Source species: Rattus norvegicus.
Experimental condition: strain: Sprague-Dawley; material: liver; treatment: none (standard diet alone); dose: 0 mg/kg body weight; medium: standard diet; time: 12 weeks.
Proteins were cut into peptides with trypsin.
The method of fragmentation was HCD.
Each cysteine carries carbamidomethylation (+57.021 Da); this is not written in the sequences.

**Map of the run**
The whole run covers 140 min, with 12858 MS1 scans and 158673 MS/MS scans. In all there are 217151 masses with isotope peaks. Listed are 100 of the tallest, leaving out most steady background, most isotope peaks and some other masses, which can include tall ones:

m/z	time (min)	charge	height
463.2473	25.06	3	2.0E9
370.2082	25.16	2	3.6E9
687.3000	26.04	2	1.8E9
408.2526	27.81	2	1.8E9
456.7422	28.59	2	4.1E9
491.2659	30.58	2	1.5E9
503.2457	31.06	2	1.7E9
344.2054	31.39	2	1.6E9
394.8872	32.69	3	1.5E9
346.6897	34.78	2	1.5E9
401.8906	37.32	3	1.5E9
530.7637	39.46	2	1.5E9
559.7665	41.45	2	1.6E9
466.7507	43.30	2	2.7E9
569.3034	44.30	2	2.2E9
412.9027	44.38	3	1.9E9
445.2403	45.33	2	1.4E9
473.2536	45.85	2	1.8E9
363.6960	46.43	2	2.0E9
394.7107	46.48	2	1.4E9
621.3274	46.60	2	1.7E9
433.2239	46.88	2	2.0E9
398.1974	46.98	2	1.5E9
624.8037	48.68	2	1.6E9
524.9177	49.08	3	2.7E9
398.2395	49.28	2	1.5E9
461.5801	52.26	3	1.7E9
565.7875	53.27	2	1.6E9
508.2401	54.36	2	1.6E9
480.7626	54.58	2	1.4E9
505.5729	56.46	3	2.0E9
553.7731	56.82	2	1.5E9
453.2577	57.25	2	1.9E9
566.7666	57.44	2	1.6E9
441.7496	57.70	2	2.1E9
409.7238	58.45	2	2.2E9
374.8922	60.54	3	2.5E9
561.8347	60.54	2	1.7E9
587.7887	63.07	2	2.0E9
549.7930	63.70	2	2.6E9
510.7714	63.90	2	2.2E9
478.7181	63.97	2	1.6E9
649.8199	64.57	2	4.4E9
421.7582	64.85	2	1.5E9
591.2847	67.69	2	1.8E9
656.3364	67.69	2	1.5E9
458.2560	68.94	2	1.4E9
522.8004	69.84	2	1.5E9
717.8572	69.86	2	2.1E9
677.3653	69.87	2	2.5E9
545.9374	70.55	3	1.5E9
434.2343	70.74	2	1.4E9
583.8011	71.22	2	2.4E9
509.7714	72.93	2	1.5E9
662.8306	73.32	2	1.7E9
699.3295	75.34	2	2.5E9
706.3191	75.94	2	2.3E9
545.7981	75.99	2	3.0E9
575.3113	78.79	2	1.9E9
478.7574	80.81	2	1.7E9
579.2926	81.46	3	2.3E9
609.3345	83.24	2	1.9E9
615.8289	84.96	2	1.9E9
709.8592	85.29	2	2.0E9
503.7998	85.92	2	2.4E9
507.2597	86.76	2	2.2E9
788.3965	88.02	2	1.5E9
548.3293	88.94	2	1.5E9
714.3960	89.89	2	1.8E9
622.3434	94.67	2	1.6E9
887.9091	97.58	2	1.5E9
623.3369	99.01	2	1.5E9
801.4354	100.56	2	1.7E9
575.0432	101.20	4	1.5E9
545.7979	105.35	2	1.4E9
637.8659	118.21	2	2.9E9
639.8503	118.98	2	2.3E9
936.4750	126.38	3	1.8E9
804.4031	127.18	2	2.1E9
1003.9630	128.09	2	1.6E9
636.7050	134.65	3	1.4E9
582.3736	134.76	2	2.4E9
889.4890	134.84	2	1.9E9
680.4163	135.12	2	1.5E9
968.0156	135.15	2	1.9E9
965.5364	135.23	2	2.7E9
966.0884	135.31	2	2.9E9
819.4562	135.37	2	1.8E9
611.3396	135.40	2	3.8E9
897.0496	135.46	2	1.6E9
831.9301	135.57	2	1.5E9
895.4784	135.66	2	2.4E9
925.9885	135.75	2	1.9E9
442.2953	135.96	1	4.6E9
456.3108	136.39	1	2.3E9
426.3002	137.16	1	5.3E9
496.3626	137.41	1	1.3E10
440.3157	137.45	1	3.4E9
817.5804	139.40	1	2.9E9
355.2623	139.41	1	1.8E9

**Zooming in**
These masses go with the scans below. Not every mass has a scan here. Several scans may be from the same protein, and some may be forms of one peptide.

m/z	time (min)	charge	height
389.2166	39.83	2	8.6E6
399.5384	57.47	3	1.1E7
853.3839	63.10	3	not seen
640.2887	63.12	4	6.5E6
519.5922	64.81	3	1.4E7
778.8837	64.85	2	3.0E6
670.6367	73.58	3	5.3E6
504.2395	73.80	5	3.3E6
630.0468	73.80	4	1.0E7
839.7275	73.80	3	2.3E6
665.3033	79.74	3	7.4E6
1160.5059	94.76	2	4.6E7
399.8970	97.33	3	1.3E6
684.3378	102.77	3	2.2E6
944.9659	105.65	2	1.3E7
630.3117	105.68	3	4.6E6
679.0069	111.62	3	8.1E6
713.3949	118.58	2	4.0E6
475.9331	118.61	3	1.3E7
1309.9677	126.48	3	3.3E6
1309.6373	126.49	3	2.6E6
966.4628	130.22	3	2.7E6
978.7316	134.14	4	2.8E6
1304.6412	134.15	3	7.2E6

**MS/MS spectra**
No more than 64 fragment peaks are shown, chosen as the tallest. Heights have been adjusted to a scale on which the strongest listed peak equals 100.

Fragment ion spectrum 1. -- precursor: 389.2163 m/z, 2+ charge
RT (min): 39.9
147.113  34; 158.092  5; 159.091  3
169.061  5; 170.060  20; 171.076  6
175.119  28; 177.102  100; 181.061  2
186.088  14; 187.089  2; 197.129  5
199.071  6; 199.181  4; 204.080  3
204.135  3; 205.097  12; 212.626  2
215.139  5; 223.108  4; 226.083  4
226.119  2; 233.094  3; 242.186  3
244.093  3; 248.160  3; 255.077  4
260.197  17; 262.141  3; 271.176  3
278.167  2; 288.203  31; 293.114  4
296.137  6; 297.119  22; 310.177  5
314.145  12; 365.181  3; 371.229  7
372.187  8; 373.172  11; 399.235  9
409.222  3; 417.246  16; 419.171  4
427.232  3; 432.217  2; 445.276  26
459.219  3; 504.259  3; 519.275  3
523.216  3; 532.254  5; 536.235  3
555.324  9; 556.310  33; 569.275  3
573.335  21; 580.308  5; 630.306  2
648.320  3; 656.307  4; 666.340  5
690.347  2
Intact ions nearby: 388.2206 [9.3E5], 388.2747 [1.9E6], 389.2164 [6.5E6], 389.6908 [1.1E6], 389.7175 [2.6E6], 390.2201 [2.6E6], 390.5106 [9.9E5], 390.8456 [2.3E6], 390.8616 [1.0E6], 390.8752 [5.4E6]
What it could be: {"GFQGQLK": "50%"}
Protein: 5-oxoprolinase (Oplah, P97608), if the peptide is right
Annotation: 147.113 y1, 260.197 y2, 445.276 y4, 573.335 y5, 205.097 b2, 242.186 y2-H2O, 371.229 y3-NH3, 556.310 y5-NH3, 187.089 b2-H2O, 177.102 a2, 158.092 QG-CO internal, 186.088 QG internal, 314.145 QGQ internal, 427.232 QGQL internal

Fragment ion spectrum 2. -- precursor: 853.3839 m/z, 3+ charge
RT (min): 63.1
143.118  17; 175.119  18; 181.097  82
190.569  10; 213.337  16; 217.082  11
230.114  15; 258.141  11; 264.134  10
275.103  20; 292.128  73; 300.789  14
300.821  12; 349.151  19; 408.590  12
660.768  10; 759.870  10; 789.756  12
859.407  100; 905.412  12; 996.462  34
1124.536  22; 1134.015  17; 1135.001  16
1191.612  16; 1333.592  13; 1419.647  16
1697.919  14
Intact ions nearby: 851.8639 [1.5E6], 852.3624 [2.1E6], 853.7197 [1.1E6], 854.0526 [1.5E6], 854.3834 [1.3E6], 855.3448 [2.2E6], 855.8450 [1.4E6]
What it could be: {"YQGTDCALMVSAHQHPATACSPR": "90%"}
Protein: 5-oxoprolinase (Oplah, P97608)
Annotation: 175.119 y1, 859.407 y8, 996.462 y9, 1124.536 y10, 1419.647 y13, 759.870 y14++, 1134.015 y21++, 292.128 b2, 349.151 b3, 275.103 b2-NH3, 1135.001 b21-H2O++, 264.134 a2, 217.082 TD internal

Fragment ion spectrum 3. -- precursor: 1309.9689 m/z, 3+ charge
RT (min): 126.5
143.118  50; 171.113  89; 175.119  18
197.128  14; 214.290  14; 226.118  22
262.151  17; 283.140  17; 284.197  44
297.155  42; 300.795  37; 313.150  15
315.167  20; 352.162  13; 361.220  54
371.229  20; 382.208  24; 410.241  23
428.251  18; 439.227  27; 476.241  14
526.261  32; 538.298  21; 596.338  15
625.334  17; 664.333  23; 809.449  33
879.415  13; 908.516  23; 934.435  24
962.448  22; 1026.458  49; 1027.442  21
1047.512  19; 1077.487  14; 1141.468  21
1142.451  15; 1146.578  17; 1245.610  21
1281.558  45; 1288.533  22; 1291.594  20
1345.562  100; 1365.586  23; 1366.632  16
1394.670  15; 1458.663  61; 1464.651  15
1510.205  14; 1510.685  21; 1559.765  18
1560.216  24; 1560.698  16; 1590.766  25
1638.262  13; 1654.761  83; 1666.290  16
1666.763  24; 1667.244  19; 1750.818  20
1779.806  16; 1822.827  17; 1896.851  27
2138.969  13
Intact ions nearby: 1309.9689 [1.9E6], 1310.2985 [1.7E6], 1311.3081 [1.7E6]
What it could be: {"AVLSGPAGGVVGYSATTYHLEGGQ[Deamidated]PVIGFDM[Oxidation]GGTSTDVSR": "80%", "AVLSGPAGGVVGYSATTYHLEGGQPVIGFDM[Oxidation]GGTSTDVSR picked at isotope +1": "10%"}
Protein: 5-oxoprolinase (Oplah, P97608)
Annotation (first sequence): 175.119 y1, 262.151 y2, 361.220 y3, 476.241 y4, 664.333 y6, 879.415 y9, 1026.458 y10, 1141.468 y11, 1288.533 y12, 1345.562 y13, 1458.663 y14, 1654.761 y16, 1510.685 y29++, 1560.216 y30++, 1638.262 y32++, 1666.763 y33++, 1750.818 y35++, 1822.827 y37++, 171.113 b2, 284.197 b3, 371.229 b4, 428.251 b5, 596.338 b7, 809.449 b10, 908.516 b11, 962.448 y10-CH4SO, 1077.487 y11-CH4SO, 1590.766 y16-CH4SO, 410.241 b5-H2O, 143.118 a2, 197.128 PV internal, 226.118 GPA internal, 283.140 GPAG internal, 313.150 SGPA internal, 382.208 PAGGV internal

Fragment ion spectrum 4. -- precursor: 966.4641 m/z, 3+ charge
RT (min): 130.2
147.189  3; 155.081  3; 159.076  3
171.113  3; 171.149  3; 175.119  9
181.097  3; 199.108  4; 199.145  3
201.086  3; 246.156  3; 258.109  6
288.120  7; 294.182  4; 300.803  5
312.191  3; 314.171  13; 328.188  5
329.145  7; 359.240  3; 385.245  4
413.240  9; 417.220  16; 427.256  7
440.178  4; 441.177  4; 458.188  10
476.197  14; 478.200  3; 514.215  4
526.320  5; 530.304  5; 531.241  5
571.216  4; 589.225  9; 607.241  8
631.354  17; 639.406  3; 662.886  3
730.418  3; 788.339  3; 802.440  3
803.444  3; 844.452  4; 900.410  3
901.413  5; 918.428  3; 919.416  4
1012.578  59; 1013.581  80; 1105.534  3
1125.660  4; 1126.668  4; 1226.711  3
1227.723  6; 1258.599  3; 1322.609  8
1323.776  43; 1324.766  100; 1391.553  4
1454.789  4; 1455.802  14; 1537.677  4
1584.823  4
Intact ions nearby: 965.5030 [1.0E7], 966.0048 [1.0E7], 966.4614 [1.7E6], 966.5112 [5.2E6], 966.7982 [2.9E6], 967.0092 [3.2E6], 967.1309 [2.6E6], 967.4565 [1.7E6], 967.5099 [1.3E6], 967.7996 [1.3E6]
What it could be: {"VVDVILGAFGACSASQGCM[Oxidation]NNVTLGNAR": "99%"}
Protein: 5-oxoprolinase (Oplah, P97608)
Annotation: 175.119 y1, 246.156 y2, 417.220 y4, 530.304 y5, 631.354 y6, 730.418 y7, 844.452 y8, 1105.534 y10, 1322.609 y12, 1537.677 y14, 900.410 y26+++, 199.145 b2, 314.171 b3, 413.240 b4, 526.320 b5, 639.406 b6, 1258.599 y12-CH4SO, 171.149 a2, 385.245 a4
Apparently also in the isolation window: TSSAEMPTIPLGSAVEAIR (2+), giving 359.240 y3, 476.197 b5, 607.241 b6, 802.440 y8, 918.428 b9, 1012.578 y10, 1125.660 y11, 1226.711 y12

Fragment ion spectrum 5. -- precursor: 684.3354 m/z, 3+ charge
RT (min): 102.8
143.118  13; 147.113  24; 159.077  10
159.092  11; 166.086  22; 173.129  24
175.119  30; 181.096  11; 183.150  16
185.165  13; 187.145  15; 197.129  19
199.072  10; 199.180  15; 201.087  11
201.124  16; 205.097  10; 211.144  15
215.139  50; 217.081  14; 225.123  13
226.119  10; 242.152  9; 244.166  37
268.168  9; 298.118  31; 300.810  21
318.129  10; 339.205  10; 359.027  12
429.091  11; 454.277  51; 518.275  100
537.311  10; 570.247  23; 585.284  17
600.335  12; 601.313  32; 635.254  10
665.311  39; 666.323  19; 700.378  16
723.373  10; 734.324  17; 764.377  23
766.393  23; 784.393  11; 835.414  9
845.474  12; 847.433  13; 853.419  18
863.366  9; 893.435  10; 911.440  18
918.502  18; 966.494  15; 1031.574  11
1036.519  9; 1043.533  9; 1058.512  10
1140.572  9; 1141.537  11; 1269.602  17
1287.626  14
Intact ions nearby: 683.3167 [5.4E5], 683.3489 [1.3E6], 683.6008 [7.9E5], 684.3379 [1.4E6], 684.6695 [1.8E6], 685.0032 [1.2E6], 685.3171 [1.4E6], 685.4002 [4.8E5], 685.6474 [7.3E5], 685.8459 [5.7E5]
What it could be: {"ELGFTHVSLSSEVM[Oxidation]PM[Oxidation]VR": "90%"}
Protein: 5-oxoprolinase (Oplah, P97608)
Annotation: 175.119 y1, 518.275 y4, 665.311 y5, 764.377 y6, 893.435 y7, 784.393 b7, 1287.626 b12, 454.277 y4-CH4SO, 601.313 y5-CH4SO, 700.378 y6-CH4SO, 225.123 b2-H2O, 766.393 b7-H2O, 853.419 b8-H2O, 966.494 b9-H2O, 1140.572 b11-H2O, 1269.602 b12-H2O, 215.139 a2

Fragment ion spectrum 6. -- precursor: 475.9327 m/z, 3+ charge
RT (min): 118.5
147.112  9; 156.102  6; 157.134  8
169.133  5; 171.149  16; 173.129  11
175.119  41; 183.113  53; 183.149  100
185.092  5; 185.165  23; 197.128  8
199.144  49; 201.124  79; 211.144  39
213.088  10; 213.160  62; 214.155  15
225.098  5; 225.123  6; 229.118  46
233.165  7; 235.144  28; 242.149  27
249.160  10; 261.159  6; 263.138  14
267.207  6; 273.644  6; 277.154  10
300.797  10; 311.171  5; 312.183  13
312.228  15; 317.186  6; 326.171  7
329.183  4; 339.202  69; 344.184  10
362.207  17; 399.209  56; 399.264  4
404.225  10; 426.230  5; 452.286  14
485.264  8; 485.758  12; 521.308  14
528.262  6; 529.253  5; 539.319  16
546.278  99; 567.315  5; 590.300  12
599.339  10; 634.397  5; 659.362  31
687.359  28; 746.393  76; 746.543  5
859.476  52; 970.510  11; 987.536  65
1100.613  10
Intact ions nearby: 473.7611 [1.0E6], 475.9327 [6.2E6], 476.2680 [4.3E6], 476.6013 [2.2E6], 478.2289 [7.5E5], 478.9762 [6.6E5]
What it could be: {"LDPIQLSIFSHR": "99%"}
Protein: 5-oxoprolinase (Oplah, P97608)
Annotation: 175.119 y1, 399.209 y3, 546.278 y4, 273.644 y4++, 659.362 y5, 746.393 y6, 859.476 y7, 987.536 y8, 1100.613 y9, 599.339 y10++, 229.118 b2, 326.171 b3, 567.315 b5, 528.262 y4-H2O, 529.253 y4-NH3, 970.510 y8-NH3, 485.264 y8-H2O++, 485.758 y8-NH3++, 201.124 a2, 539.319 a5, 183.149 PI-CO internal, 185.092 DP-CO internal, 211.144 PI internal, 213.088 DP internal, 214.155 IQ-CO internal, 225.098 SH internal, 233.165 IF-CO internal, 242.149 IQ internal, 261.159 IF internal, 311.171 QLS-H2O internal, 329.183 QLS internal, 339.202 PIQ internal, 452.286 PIQL internal

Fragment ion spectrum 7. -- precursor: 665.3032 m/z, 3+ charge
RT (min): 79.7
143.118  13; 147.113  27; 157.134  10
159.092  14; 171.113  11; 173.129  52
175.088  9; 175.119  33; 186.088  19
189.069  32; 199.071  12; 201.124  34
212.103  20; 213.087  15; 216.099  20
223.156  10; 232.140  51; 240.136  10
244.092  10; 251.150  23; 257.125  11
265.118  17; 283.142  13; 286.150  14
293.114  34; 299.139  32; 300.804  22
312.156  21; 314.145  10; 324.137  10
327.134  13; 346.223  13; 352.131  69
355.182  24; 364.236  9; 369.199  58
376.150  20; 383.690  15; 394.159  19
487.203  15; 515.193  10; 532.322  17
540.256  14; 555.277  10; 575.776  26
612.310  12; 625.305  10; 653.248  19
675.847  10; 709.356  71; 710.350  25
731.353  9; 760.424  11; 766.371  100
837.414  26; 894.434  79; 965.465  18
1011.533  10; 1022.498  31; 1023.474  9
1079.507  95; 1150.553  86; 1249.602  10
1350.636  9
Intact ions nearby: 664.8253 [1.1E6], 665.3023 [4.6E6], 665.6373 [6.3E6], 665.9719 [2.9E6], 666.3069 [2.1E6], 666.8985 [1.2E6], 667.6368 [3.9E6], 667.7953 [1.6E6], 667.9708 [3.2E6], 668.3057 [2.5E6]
What it could be: {"MGYYETVAGGAGAGPGWHGR": "99%"}
Protein: 5-oxoprolinase (Oplah, P97608)
Annotation: 175.119 y1, 232.140 y2, 369.199 y3, 555.277 y4, 612.310 y5, 709.356 y6, 355.182 y6++, 766.371 y7, 383.690 y7++, 837.414 y8, 894.434 y9, 965.465 y10, 1022.498 y11, 1079.507 y12, 540.256 y12++, 1150.553 y13, 575.776 y13++, 1249.602 y14, 625.305 y14++, 675.847 y15++, 189.069 b2, 352.131 b3, 515.193 b4, 731.353 y16-H2O++, 324.137 a3, 487.203 a4, 143.118 VA-CO internal, 171.113 VA internal, 173.129 TV-CO internal, 186.088 AGG internal, 201.124 TV internal, 212.103 GPG internal, 257.125 AGGA internal, 265.118 YE-CO internal, 283.142 GAGP internal, 293.114 YE internal, 299.139 YY-CO internal, 327.134 YY internal, 376.150 YET-H2O internal, 394.159 YET internal, 159.092 Imm-W

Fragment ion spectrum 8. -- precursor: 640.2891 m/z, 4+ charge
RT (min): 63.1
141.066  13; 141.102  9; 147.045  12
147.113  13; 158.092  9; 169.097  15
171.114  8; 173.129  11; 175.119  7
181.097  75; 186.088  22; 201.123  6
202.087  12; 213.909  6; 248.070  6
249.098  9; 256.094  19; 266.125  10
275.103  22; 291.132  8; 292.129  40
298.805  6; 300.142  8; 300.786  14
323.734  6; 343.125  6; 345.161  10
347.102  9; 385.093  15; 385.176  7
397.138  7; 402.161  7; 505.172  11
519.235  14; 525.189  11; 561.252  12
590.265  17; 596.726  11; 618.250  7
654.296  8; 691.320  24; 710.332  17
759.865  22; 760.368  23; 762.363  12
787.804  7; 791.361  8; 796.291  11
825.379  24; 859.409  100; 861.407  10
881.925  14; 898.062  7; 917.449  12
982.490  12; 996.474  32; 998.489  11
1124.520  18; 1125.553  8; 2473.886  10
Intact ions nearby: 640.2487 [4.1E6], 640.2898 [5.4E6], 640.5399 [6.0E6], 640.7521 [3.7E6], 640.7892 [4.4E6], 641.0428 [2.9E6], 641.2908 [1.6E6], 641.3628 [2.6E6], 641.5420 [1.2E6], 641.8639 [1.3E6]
Same neutral mass as scan 2, at another charge and at about the same time. Recurring here: that scan's b2, y1, y8, y9, y10 and y14++.
What it could be: {"YQGTDCALMVSAHQHPATACSPR": "99%"}
Protein: 5-oxoprolinase (Oplah, P97608)
Annotation: 175.119 y1, 519.235 y4, 590.265 y5, 691.320 y6, 762.363 y7, 859.409 y8, 996.474 y9, 1124.520 y10, 710.332 y13++, 759.865 y14++, 825.379 y15++, 881.925 y16++, 917.449 y17++, 292.129 b2, 796.291 b7, 158.092 y1-NH3, 275.103 b2-NH3, 141.102 PA-CO internal, 169.097 PA internal, 186.088 QG internal, 248.070 CS internal, 266.125 HQ internal, 345.161 CAL internal, 347.102 DCA internal, 402.161 QGTD internal, 760.368 y14++ M+1

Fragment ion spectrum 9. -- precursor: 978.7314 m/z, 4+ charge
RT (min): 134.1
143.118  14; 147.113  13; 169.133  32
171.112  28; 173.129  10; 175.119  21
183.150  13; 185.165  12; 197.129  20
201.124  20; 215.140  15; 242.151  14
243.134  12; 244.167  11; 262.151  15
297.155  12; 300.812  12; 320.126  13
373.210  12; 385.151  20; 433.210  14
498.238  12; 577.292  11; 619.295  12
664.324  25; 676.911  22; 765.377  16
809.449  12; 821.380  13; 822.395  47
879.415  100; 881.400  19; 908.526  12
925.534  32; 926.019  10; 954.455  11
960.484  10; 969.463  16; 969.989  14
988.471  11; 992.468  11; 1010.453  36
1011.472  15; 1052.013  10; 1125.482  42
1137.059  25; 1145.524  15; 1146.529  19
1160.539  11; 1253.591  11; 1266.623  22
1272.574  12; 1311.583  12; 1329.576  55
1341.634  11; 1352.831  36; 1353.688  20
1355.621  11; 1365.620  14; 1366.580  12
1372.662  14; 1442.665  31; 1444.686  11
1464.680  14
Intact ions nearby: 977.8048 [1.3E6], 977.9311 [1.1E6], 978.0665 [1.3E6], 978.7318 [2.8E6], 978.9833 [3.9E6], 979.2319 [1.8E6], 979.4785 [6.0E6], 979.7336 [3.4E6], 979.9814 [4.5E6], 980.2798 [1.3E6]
What it could be: {"AVLSGPAGGVVGYSATTYHLEGGQPVIGFDMGGTSTDVSR picked at isotope +1": "90%"}
Protein: 5-oxoprolinase (Oplah, P97608)
Annotation: 175.119 y1, 262.151 y2, 577.292 y5, 664.324 y6, 765.377 y7, 822.395 y8, 879.415 y9, 1010.453 y10, 1125.482 y11, 1329.576 y13, 1442.665 y14, 171.112 b2, 809.449 b10, 908.526 b11, 1137.059 b24++, 1311.583 y13-H2O, 1253.591 y24-H2O++, 1464.680 y28-H2O++, 143.118 a2, 169.133 PV-CO internal, 173.129 LS-CO internal, 197.129 PV internal, 201.124 LS internal, 215.140 LE-CO internal, 243.134 LE internal, 320.126 GFD internal, 433.210 IGFD internal

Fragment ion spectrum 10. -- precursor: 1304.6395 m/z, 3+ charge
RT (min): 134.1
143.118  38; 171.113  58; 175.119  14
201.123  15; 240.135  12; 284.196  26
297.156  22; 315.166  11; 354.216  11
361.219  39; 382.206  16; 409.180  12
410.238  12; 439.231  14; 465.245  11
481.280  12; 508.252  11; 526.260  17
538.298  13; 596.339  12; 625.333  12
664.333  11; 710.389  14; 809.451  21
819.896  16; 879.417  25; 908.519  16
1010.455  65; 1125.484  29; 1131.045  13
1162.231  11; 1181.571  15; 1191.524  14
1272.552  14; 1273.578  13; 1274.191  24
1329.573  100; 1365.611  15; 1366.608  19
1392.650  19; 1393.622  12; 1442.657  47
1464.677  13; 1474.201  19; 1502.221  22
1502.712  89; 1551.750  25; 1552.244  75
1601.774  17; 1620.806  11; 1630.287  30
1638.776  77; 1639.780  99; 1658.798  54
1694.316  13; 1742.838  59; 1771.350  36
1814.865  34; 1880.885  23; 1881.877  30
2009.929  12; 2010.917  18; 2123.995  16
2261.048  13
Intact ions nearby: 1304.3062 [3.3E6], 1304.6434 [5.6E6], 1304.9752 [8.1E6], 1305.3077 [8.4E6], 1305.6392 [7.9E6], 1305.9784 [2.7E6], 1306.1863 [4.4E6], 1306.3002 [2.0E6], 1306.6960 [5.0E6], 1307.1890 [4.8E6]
What it could be: {"AVLSGPAGGVVGYSATTYHLEGGQ[Deamidated]PVIGFDMGGTSTDVSR": "80%"}
Protein: 5-oxoprolinase (Oplah, P97608), if the peptide is right
Annotation: 175.119 y1, 361.219 y3, 664.333 y6, 879.417 y9, 1010.455 y10, 1125.484 y11, 1272.552 y12, 1329.573 y13, 1442.657 y14, 1638.776 y16, 819.896 y16++, 1881.877 y19, 2010.917 y20, 2123.995 y21, 2261.048 y22, 1131.045 y22++, 1392.650 y27++, 1474.201 y28++, 1502.712 y29++, 1552.244 y30++, 1601.774 y31++, 1630.287 y32++, 1658.798 y33++, 1694.316 y34++, 1742.838 y35++, 1771.350 y36++, 1814.865 y37++, 171.113 b2, 284.196 b3, 596.339 b7, 710.389 b9, 809.451 b10, 908.519 b11, 410.238 b5-H2O, 143.118 a2, 201.123 LS internal, 481.280 PAGGVV internal, 1639.780 y16 M+1

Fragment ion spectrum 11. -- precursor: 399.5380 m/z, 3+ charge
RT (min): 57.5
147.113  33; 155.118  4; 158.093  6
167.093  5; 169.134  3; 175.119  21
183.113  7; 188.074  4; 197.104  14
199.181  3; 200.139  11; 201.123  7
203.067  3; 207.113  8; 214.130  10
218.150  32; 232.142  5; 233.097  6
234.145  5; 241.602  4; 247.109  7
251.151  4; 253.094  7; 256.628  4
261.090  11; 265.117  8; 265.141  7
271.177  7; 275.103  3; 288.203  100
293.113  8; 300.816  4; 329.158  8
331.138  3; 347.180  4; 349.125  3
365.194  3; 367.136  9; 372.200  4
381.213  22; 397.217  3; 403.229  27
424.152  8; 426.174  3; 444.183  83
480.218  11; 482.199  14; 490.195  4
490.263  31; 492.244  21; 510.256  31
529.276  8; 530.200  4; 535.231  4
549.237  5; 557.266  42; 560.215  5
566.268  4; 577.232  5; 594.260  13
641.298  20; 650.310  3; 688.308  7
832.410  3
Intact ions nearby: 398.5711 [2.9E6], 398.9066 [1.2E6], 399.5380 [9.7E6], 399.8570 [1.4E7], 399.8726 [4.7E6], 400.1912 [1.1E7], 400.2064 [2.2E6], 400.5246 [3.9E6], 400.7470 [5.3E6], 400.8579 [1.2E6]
What it could be: {"NLHDNLSDLR": "99%"}
Protein: 5-oxoprolinase (Oplah, P97608)
Annotation: 175.119 y1, 288.203 y2, 403.229 y3, 490.263 y4, 832.410 y7, 365.194 b3, 480.218 b4, 594.260 b5, 158.093 y1-NH3, 271.177 y2-NH3, 347.180 b3-H2O, 577.232 b5-NH3, 200.139 a2, 566.268 a5, 367.136 HDN internal

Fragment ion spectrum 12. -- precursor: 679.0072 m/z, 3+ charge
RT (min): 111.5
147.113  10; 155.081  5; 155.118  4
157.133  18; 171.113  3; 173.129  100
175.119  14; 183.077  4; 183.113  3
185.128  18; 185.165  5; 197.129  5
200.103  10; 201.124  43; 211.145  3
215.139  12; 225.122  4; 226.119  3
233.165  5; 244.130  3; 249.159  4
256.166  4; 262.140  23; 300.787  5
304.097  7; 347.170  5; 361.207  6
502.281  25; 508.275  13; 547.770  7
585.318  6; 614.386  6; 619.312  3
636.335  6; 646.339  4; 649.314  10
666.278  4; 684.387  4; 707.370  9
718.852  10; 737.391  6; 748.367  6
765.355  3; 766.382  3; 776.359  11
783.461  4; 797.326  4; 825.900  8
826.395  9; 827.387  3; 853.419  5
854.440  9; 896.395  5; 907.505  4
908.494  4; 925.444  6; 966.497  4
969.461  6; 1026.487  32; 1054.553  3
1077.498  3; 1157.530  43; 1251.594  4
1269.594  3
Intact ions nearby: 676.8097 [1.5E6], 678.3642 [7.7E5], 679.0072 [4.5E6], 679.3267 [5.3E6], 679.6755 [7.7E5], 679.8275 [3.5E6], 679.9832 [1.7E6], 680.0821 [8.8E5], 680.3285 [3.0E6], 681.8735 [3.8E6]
What it could be: {"ALAQVDGVADFSVDRWER picked at isotope +1": "90%"}
Annotation: 175.119 y1, 646.339 y4, 547.770 y8++, 718.852 y12++, 776.359 y13++, 825.900 y14++, 925.444 y16++, 185.128 b2, 256.166 b3, 1077.498 y8-NH3, 737.391 b8-NH3, 1157.530 b12-NH3, 157.133 a2, 826.395 y14++ M+1
Apparently also in the isolation window: TVMGDFAQFVDK (2+), giving 147.113 y1, 201.124 b2, 262.140 y2, 361.207 y3, 508.275 y4, 636.335 y5, 707.370 y6, 854.440 y7, 969.461 y8, 1026.487 y9

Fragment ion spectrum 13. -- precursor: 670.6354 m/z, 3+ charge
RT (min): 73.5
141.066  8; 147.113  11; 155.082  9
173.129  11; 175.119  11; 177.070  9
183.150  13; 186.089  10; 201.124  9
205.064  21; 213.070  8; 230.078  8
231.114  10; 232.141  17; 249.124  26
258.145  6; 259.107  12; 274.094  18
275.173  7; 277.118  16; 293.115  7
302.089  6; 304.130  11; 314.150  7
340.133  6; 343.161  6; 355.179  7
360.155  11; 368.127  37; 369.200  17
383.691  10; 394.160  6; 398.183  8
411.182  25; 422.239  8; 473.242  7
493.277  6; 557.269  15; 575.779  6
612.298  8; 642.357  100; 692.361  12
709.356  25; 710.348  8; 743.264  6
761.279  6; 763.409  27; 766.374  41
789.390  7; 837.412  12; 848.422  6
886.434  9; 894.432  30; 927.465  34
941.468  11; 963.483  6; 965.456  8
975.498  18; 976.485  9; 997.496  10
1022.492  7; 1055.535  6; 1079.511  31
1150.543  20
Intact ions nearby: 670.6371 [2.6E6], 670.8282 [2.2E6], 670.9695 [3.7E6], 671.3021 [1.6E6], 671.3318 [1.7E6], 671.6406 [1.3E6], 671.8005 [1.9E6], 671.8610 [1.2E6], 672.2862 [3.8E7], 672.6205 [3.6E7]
Compared with scan 7, the neutral mass is about 16.00 Da heavier. Recurring here: that scan's y7, y7++, y8, y9, y11, y12, y13 and y13++. Moved by the same mass: that scan's b2 to 205.064, b3 to 368.127.
What it could be: {"M[Oxidation]GYYETVAGGAGAGPGWHGR": "99%"}
Protein: 5-oxoprolinase (Oplah, P97608)
Annotation: 175.119 y1, 232.141 y2, 369.200 y3, 612.298 y5, 709.356 y6, 355.179 y6++, 766.374 y7, 383.691 y7++, 837.412 y8, 894.432 y9, 1022.492 y11, 1079.511 y12, 1150.543 y13, 575.779 y13++, 205.064 b2, 368.127 b3, 761.279 b6, 141.066 b2-CH4SO, 304.130 b3-CH4SO, 743.264 b6-H2O, 177.070 a2, 340.133 a3, 186.089 AGG internal, 394.160 YET internal, 398.183 GPGW internal

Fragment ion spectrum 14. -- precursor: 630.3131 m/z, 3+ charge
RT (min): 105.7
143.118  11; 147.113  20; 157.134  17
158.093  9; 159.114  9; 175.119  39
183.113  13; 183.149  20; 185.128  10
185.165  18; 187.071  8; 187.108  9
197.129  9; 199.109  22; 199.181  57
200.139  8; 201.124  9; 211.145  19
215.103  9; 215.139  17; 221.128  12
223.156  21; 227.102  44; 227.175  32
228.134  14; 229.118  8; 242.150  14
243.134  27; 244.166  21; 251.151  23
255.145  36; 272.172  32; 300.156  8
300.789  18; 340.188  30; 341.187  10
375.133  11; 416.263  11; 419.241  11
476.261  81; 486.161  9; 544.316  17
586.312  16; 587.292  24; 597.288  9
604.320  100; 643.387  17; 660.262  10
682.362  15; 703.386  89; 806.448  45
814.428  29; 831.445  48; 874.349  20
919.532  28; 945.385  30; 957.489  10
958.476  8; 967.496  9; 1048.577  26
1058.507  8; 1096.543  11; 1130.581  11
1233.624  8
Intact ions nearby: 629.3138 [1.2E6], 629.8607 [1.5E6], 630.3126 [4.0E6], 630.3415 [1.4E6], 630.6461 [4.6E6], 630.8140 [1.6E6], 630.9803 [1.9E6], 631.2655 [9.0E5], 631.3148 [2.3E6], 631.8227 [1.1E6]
What it could be: {"LEEQCVDALQVQGFPR": "99%"}
Protein: 5-oxoprolinase (Oplah, P97608)
Annotation: 175.119 y1, 272.172 y2, 419.241 y3, 476.261 y4, 604.320 y5, 703.386 y6, 831.445 y7, 1130.581 y10, 243.134 b2, 660.262 b5, 874.349 b7, 945.385 b8, 158.093 y1-NH3, 255.145 y2-NH3, 587.292 y5-NH3, 814.428 y7-NH3, 215.139 a2, 157.134 AL-CO internal, 185.128 AL internal, 187.071 DA internal, 187.108 VD-CO internal, 200.139 QV-CO internal, 215.103 VD internal, 228.134 QV internal, 242.150 LQ internal, 300.156 DAL internal, 375.133 CVD internal

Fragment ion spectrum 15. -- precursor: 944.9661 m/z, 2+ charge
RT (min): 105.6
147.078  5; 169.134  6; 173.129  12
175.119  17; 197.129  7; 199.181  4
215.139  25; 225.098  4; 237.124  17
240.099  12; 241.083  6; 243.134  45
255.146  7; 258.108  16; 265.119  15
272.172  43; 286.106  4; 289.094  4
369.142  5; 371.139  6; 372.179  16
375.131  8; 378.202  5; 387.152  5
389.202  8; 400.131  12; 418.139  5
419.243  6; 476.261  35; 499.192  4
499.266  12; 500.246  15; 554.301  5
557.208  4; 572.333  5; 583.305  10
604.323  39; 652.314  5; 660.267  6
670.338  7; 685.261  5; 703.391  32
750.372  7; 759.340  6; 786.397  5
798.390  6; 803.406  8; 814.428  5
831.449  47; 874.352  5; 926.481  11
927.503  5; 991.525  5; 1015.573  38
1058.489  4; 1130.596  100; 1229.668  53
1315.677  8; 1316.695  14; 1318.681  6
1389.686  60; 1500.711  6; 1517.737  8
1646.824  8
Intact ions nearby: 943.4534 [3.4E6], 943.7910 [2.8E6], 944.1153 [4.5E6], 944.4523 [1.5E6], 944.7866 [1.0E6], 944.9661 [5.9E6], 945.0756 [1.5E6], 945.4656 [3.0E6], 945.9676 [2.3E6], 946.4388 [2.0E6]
The same neutral mass as scan 14, in a different charge state and at about the same time. Shared peaks include scan 14's y1, y2, y3, y4, y5, y6, y7 and y10.
What it could be: {"LEEQCVDALQVQGFPR": "99%"}
Protein: 5-oxoprolinase (Oplah, P97608)
Annotation: 175.119 y1, 272.172 y2, 419.243 y3, 476.261 y4, 604.323 y5, 703.391 y6, 831.449 y7, 1015.573 y9, 1130.596 y10, 1229.668 y11, 1389.686 y12, 1517.737 y13, 1646.824 y14, 243.134 b2, 372.179 b3, 660.267 b5, 759.340 b6, 874.352 b7, 1058.489 b9, 255.146 y2-NH3, 814.428 y7-NH3, 927.503 y8-NH3, 1500.711 y13-NH3, 750.372 y13-H2O++, 215.139 a2, 240.099 EQ-H2O internal, 258.108 EQ internal, 369.142 EEQ-H2O internal, 375.131 CVD internal, 387.152 EEQ internal, 400.131 EQC-H2O internal, 418.139 EQC internal

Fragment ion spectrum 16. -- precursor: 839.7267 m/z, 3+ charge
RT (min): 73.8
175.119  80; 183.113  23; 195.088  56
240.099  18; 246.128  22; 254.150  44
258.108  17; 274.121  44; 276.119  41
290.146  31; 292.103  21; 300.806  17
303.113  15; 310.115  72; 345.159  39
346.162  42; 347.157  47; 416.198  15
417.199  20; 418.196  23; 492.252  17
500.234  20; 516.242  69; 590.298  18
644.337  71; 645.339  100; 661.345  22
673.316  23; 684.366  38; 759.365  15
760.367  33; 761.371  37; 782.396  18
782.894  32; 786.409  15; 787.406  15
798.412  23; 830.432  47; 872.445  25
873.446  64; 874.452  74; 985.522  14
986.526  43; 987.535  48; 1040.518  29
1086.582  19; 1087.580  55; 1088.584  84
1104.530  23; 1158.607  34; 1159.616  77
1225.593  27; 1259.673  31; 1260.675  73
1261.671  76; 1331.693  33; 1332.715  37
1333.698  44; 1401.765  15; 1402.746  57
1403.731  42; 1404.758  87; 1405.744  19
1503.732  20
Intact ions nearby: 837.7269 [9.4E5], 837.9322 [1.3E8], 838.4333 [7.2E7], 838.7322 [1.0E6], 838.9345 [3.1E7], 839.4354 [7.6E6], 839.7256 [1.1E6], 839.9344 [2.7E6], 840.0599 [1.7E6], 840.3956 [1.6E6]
What it could be: {"GHDPSAHVLACFGGAGGQHACAIAR": "90%"}
Protein: 5-oxoprolinase (Oplah, P97608)
Annotation: 175.119 y1, 590.298 y5, 661.345 y6, 798.412 y7, 492.252 y9++, 1040.518 y10, 1225.593 y13, 1104.530 y22++, 195.088 b2, 310.115 b3, 292.103 b3-H2O, 274.121 b6-H2O++

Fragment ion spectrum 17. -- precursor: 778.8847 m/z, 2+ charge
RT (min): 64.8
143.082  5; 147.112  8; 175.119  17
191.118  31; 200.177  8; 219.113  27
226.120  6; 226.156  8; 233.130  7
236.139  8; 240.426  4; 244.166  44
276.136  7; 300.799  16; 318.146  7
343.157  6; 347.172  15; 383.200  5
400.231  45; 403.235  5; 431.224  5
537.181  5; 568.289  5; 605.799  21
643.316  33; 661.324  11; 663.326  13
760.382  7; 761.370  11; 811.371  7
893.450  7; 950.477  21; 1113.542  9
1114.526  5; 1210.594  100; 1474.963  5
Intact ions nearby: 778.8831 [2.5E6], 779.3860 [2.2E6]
What it could be: {"AFQPYGLHGGEPGAR": "99%"}
Protein: 5-oxoprolinase (Oplah, P97608)
Annotation: 175.119 y1, 400.231 y4, 643.316 y7, 893.450 y9, 950.477 y10, 1113.542 y11, 1210.594 y12, 605.799 y12++, 219.113 b2, 347.172 b3, 383.200 y4-NH3, 568.289 y6-H2O, 661.324 y13-NH3++, 191.118 a2, 226.120 QP internal, 276.136 FQ internal, 318.146 PYG internal

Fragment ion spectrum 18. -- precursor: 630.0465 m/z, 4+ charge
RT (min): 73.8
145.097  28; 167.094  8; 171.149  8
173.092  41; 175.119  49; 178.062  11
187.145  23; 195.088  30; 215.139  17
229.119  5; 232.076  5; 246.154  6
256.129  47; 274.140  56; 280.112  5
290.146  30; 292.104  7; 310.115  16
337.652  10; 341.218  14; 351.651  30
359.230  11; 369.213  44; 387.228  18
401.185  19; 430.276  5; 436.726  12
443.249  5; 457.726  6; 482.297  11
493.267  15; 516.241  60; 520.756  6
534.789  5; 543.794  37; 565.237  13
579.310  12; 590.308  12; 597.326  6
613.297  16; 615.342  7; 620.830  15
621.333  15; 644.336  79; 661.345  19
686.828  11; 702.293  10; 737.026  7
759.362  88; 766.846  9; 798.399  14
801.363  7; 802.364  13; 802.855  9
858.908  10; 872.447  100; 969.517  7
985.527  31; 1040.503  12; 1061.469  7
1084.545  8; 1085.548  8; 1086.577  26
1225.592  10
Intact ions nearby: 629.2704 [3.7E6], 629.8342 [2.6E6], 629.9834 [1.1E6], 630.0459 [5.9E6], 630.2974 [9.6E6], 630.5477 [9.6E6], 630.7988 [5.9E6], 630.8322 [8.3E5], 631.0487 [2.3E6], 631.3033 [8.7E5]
The same neutral mass as scan 16, at another charge and at about the same time. The peaks in common include scan 16's b2, b3, y1, y5, y6, y7, y10 and y13.
What it could be: {"GHDPSAHVLACFGGAGGQHACAIAR": "99%"}
Protein: 5-oxoprolinase (Oplah, P97608)
Annotation: 175.119 y1, 246.154 y2, 430.276 y4, 590.308 y5, 661.345 y6, 798.399 y7, 1040.503 y10, 520.756 y10++, 1225.592 y13, 613.297 y13++, 686.828 y14++, 766.846 y15++, 802.364 y16++, 858.908 y17++, 195.088 b2, 310.115 b3, 565.237 b6, 702.293 b7, 351.651 b7++, 801.363 b8, 401.185 b8++, 457.726 b9++, 292.104 b3-H2O, 167.094 a2, 256.129 PSA internal

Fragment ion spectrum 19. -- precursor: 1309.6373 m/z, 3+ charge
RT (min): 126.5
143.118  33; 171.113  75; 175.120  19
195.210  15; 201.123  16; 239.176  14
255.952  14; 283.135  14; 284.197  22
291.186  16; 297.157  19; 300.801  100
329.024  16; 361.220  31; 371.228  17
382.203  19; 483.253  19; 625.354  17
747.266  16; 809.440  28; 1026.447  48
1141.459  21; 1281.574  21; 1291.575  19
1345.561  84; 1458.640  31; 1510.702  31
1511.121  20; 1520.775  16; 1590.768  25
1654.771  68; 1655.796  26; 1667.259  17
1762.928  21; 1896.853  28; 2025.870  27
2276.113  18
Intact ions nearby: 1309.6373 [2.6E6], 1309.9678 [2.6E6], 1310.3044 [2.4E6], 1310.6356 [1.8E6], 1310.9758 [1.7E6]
What it could be: {"AVLSGPAGGVVGYSATTYHLEGGQPVIGFDM[Oxidation]GGTSTDVSR": "90%"}
Protein: 5-oxoprolinase (Oplah, P97608)
Annotation: 175.120 y1, 361.220 y3, 1026.447 y10, 1141.459 y11, 1345.561 y13, 1458.640 y14, 1654.771 y16, 1896.853 y19, 171.113 b2, 284.197 b3, 371.228 b4, 809.440 b10, 1281.574 y13-CH4SO, 1590.768 y16-CH4SO, 1667.259 b35-NH3++, 143.118 a2, 201.123 LS internal

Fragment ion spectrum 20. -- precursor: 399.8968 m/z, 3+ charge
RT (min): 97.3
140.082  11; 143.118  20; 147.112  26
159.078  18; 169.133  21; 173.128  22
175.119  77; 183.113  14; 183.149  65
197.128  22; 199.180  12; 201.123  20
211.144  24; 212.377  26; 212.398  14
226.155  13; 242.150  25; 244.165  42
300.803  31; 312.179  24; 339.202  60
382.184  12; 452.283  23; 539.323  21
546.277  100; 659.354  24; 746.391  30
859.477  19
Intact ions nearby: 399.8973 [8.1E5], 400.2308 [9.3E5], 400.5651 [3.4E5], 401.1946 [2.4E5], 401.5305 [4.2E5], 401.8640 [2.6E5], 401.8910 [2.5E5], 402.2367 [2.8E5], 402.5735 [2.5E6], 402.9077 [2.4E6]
Against scan 6, this peptide measures about 228.11 Da lighter. Recurring here: that scan's y1, y4, y5, y6 and y7. Moved by the same mass: scan 6's b5 to 339.202 (b3 here).
What it could be: {"PIQLSIFSHR": "99%"}
Protein: 5-oxoprolinase (Oplah, P97608)
Annotation: 175.119 y1, 312.179 y2, 546.277 y4, 659.354 y5, 746.391 y6, 859.477 y7, 211.144 b2, 339.202 b3, 452.283 b4, 539.323 b5, 382.184 y3-NH3, 183.149 a2, 173.128 LS-CO internal, 183.113 LS-H2O internal, 201.123 LS internal, 242.150 IQ internal

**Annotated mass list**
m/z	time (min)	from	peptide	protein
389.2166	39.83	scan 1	GFQGQLK (only a guess)	Oplah, if the peptide is right
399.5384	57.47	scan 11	NLHDNLSDLR	Oplah
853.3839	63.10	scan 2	YQGTDCALMVSAHQHPATACSPR	Oplah
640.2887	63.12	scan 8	YQGTDCALMVSAHQHPATACSPR	Oplah
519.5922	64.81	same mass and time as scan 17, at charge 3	AFQPYGLHGGEPGAR	Oplah
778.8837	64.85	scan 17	AFQPYGLHGGEPGAR	Oplah
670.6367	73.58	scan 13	M[Oxidation]GYYETVAGGAGAGPGWHGR	Oplah
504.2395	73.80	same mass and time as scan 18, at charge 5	GHDPSAHVLACFGGAGGQHACAIAR	Oplah
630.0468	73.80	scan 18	GHDPSAHVLACFGGAGGQHACAIAR	Oplah
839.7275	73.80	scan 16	GHDPSAHVLACFGGAGGQHACAIAR	Oplah
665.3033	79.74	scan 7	MGYYETVAGGAGAGPGWHGR	Oplah
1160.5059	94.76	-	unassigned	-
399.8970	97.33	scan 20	PIQLSIFSHR	Oplah
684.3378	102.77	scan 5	ELGFTHVSLSSEVM[Oxidation]PM[Oxidation]VR	Oplah
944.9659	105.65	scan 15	LEEQCVDALQVQGFPR	Oplah
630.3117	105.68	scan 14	LEEQCVDALQVQGFPR	Oplah
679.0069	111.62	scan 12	ALAQVDGVADFSVDRWER picked at isotope +1	-
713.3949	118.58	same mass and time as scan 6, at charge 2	LDPIQLSIFSHR	Oplah
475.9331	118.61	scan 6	LDPIQLSIFSHR	Oplah
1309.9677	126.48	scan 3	AVLSGPAGGVVGYSATTYHLEGGQ[Deamidated]PVIGFDM[Oxidation]GGTSTDVSR (uncertain)	Oplah
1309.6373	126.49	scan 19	AVLSGPAGGVVGYSATTYHLEGGQPVIGFDM[Oxidation]GGTSTDVSR	Oplah
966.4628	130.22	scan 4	VVDVILGAFGACSASQGCM[Oxidation]NNVTLGNAR	Oplah
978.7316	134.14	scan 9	AVLSGPAGGVVGYSATTYHLEGGQPVIGFDMGGTSTDVSR picked at isotope +1	Oplah
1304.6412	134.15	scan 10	AVLSGPAGGVVGYSATTYHLEGGQ[Deamidated]PVIGFDMGGTSTDVSR (uncertain)	Oplah, if the peptide is right

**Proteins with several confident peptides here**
- Scans 2, 3, 4, 5, 6, 7, 8, 9, 11, 13, 14, 15, 16, 17, 18, 19 and 20: 11 peptides of 5-oxoprolinase (Oplah, P97608). These scans cover residues 210-227, 285-324, 477-501, 554-569, 582-604, 733-744, 915-924, 1086-1133 and 1200-1214 of its 1288 residues. Scans 1 and 10 may belong here too.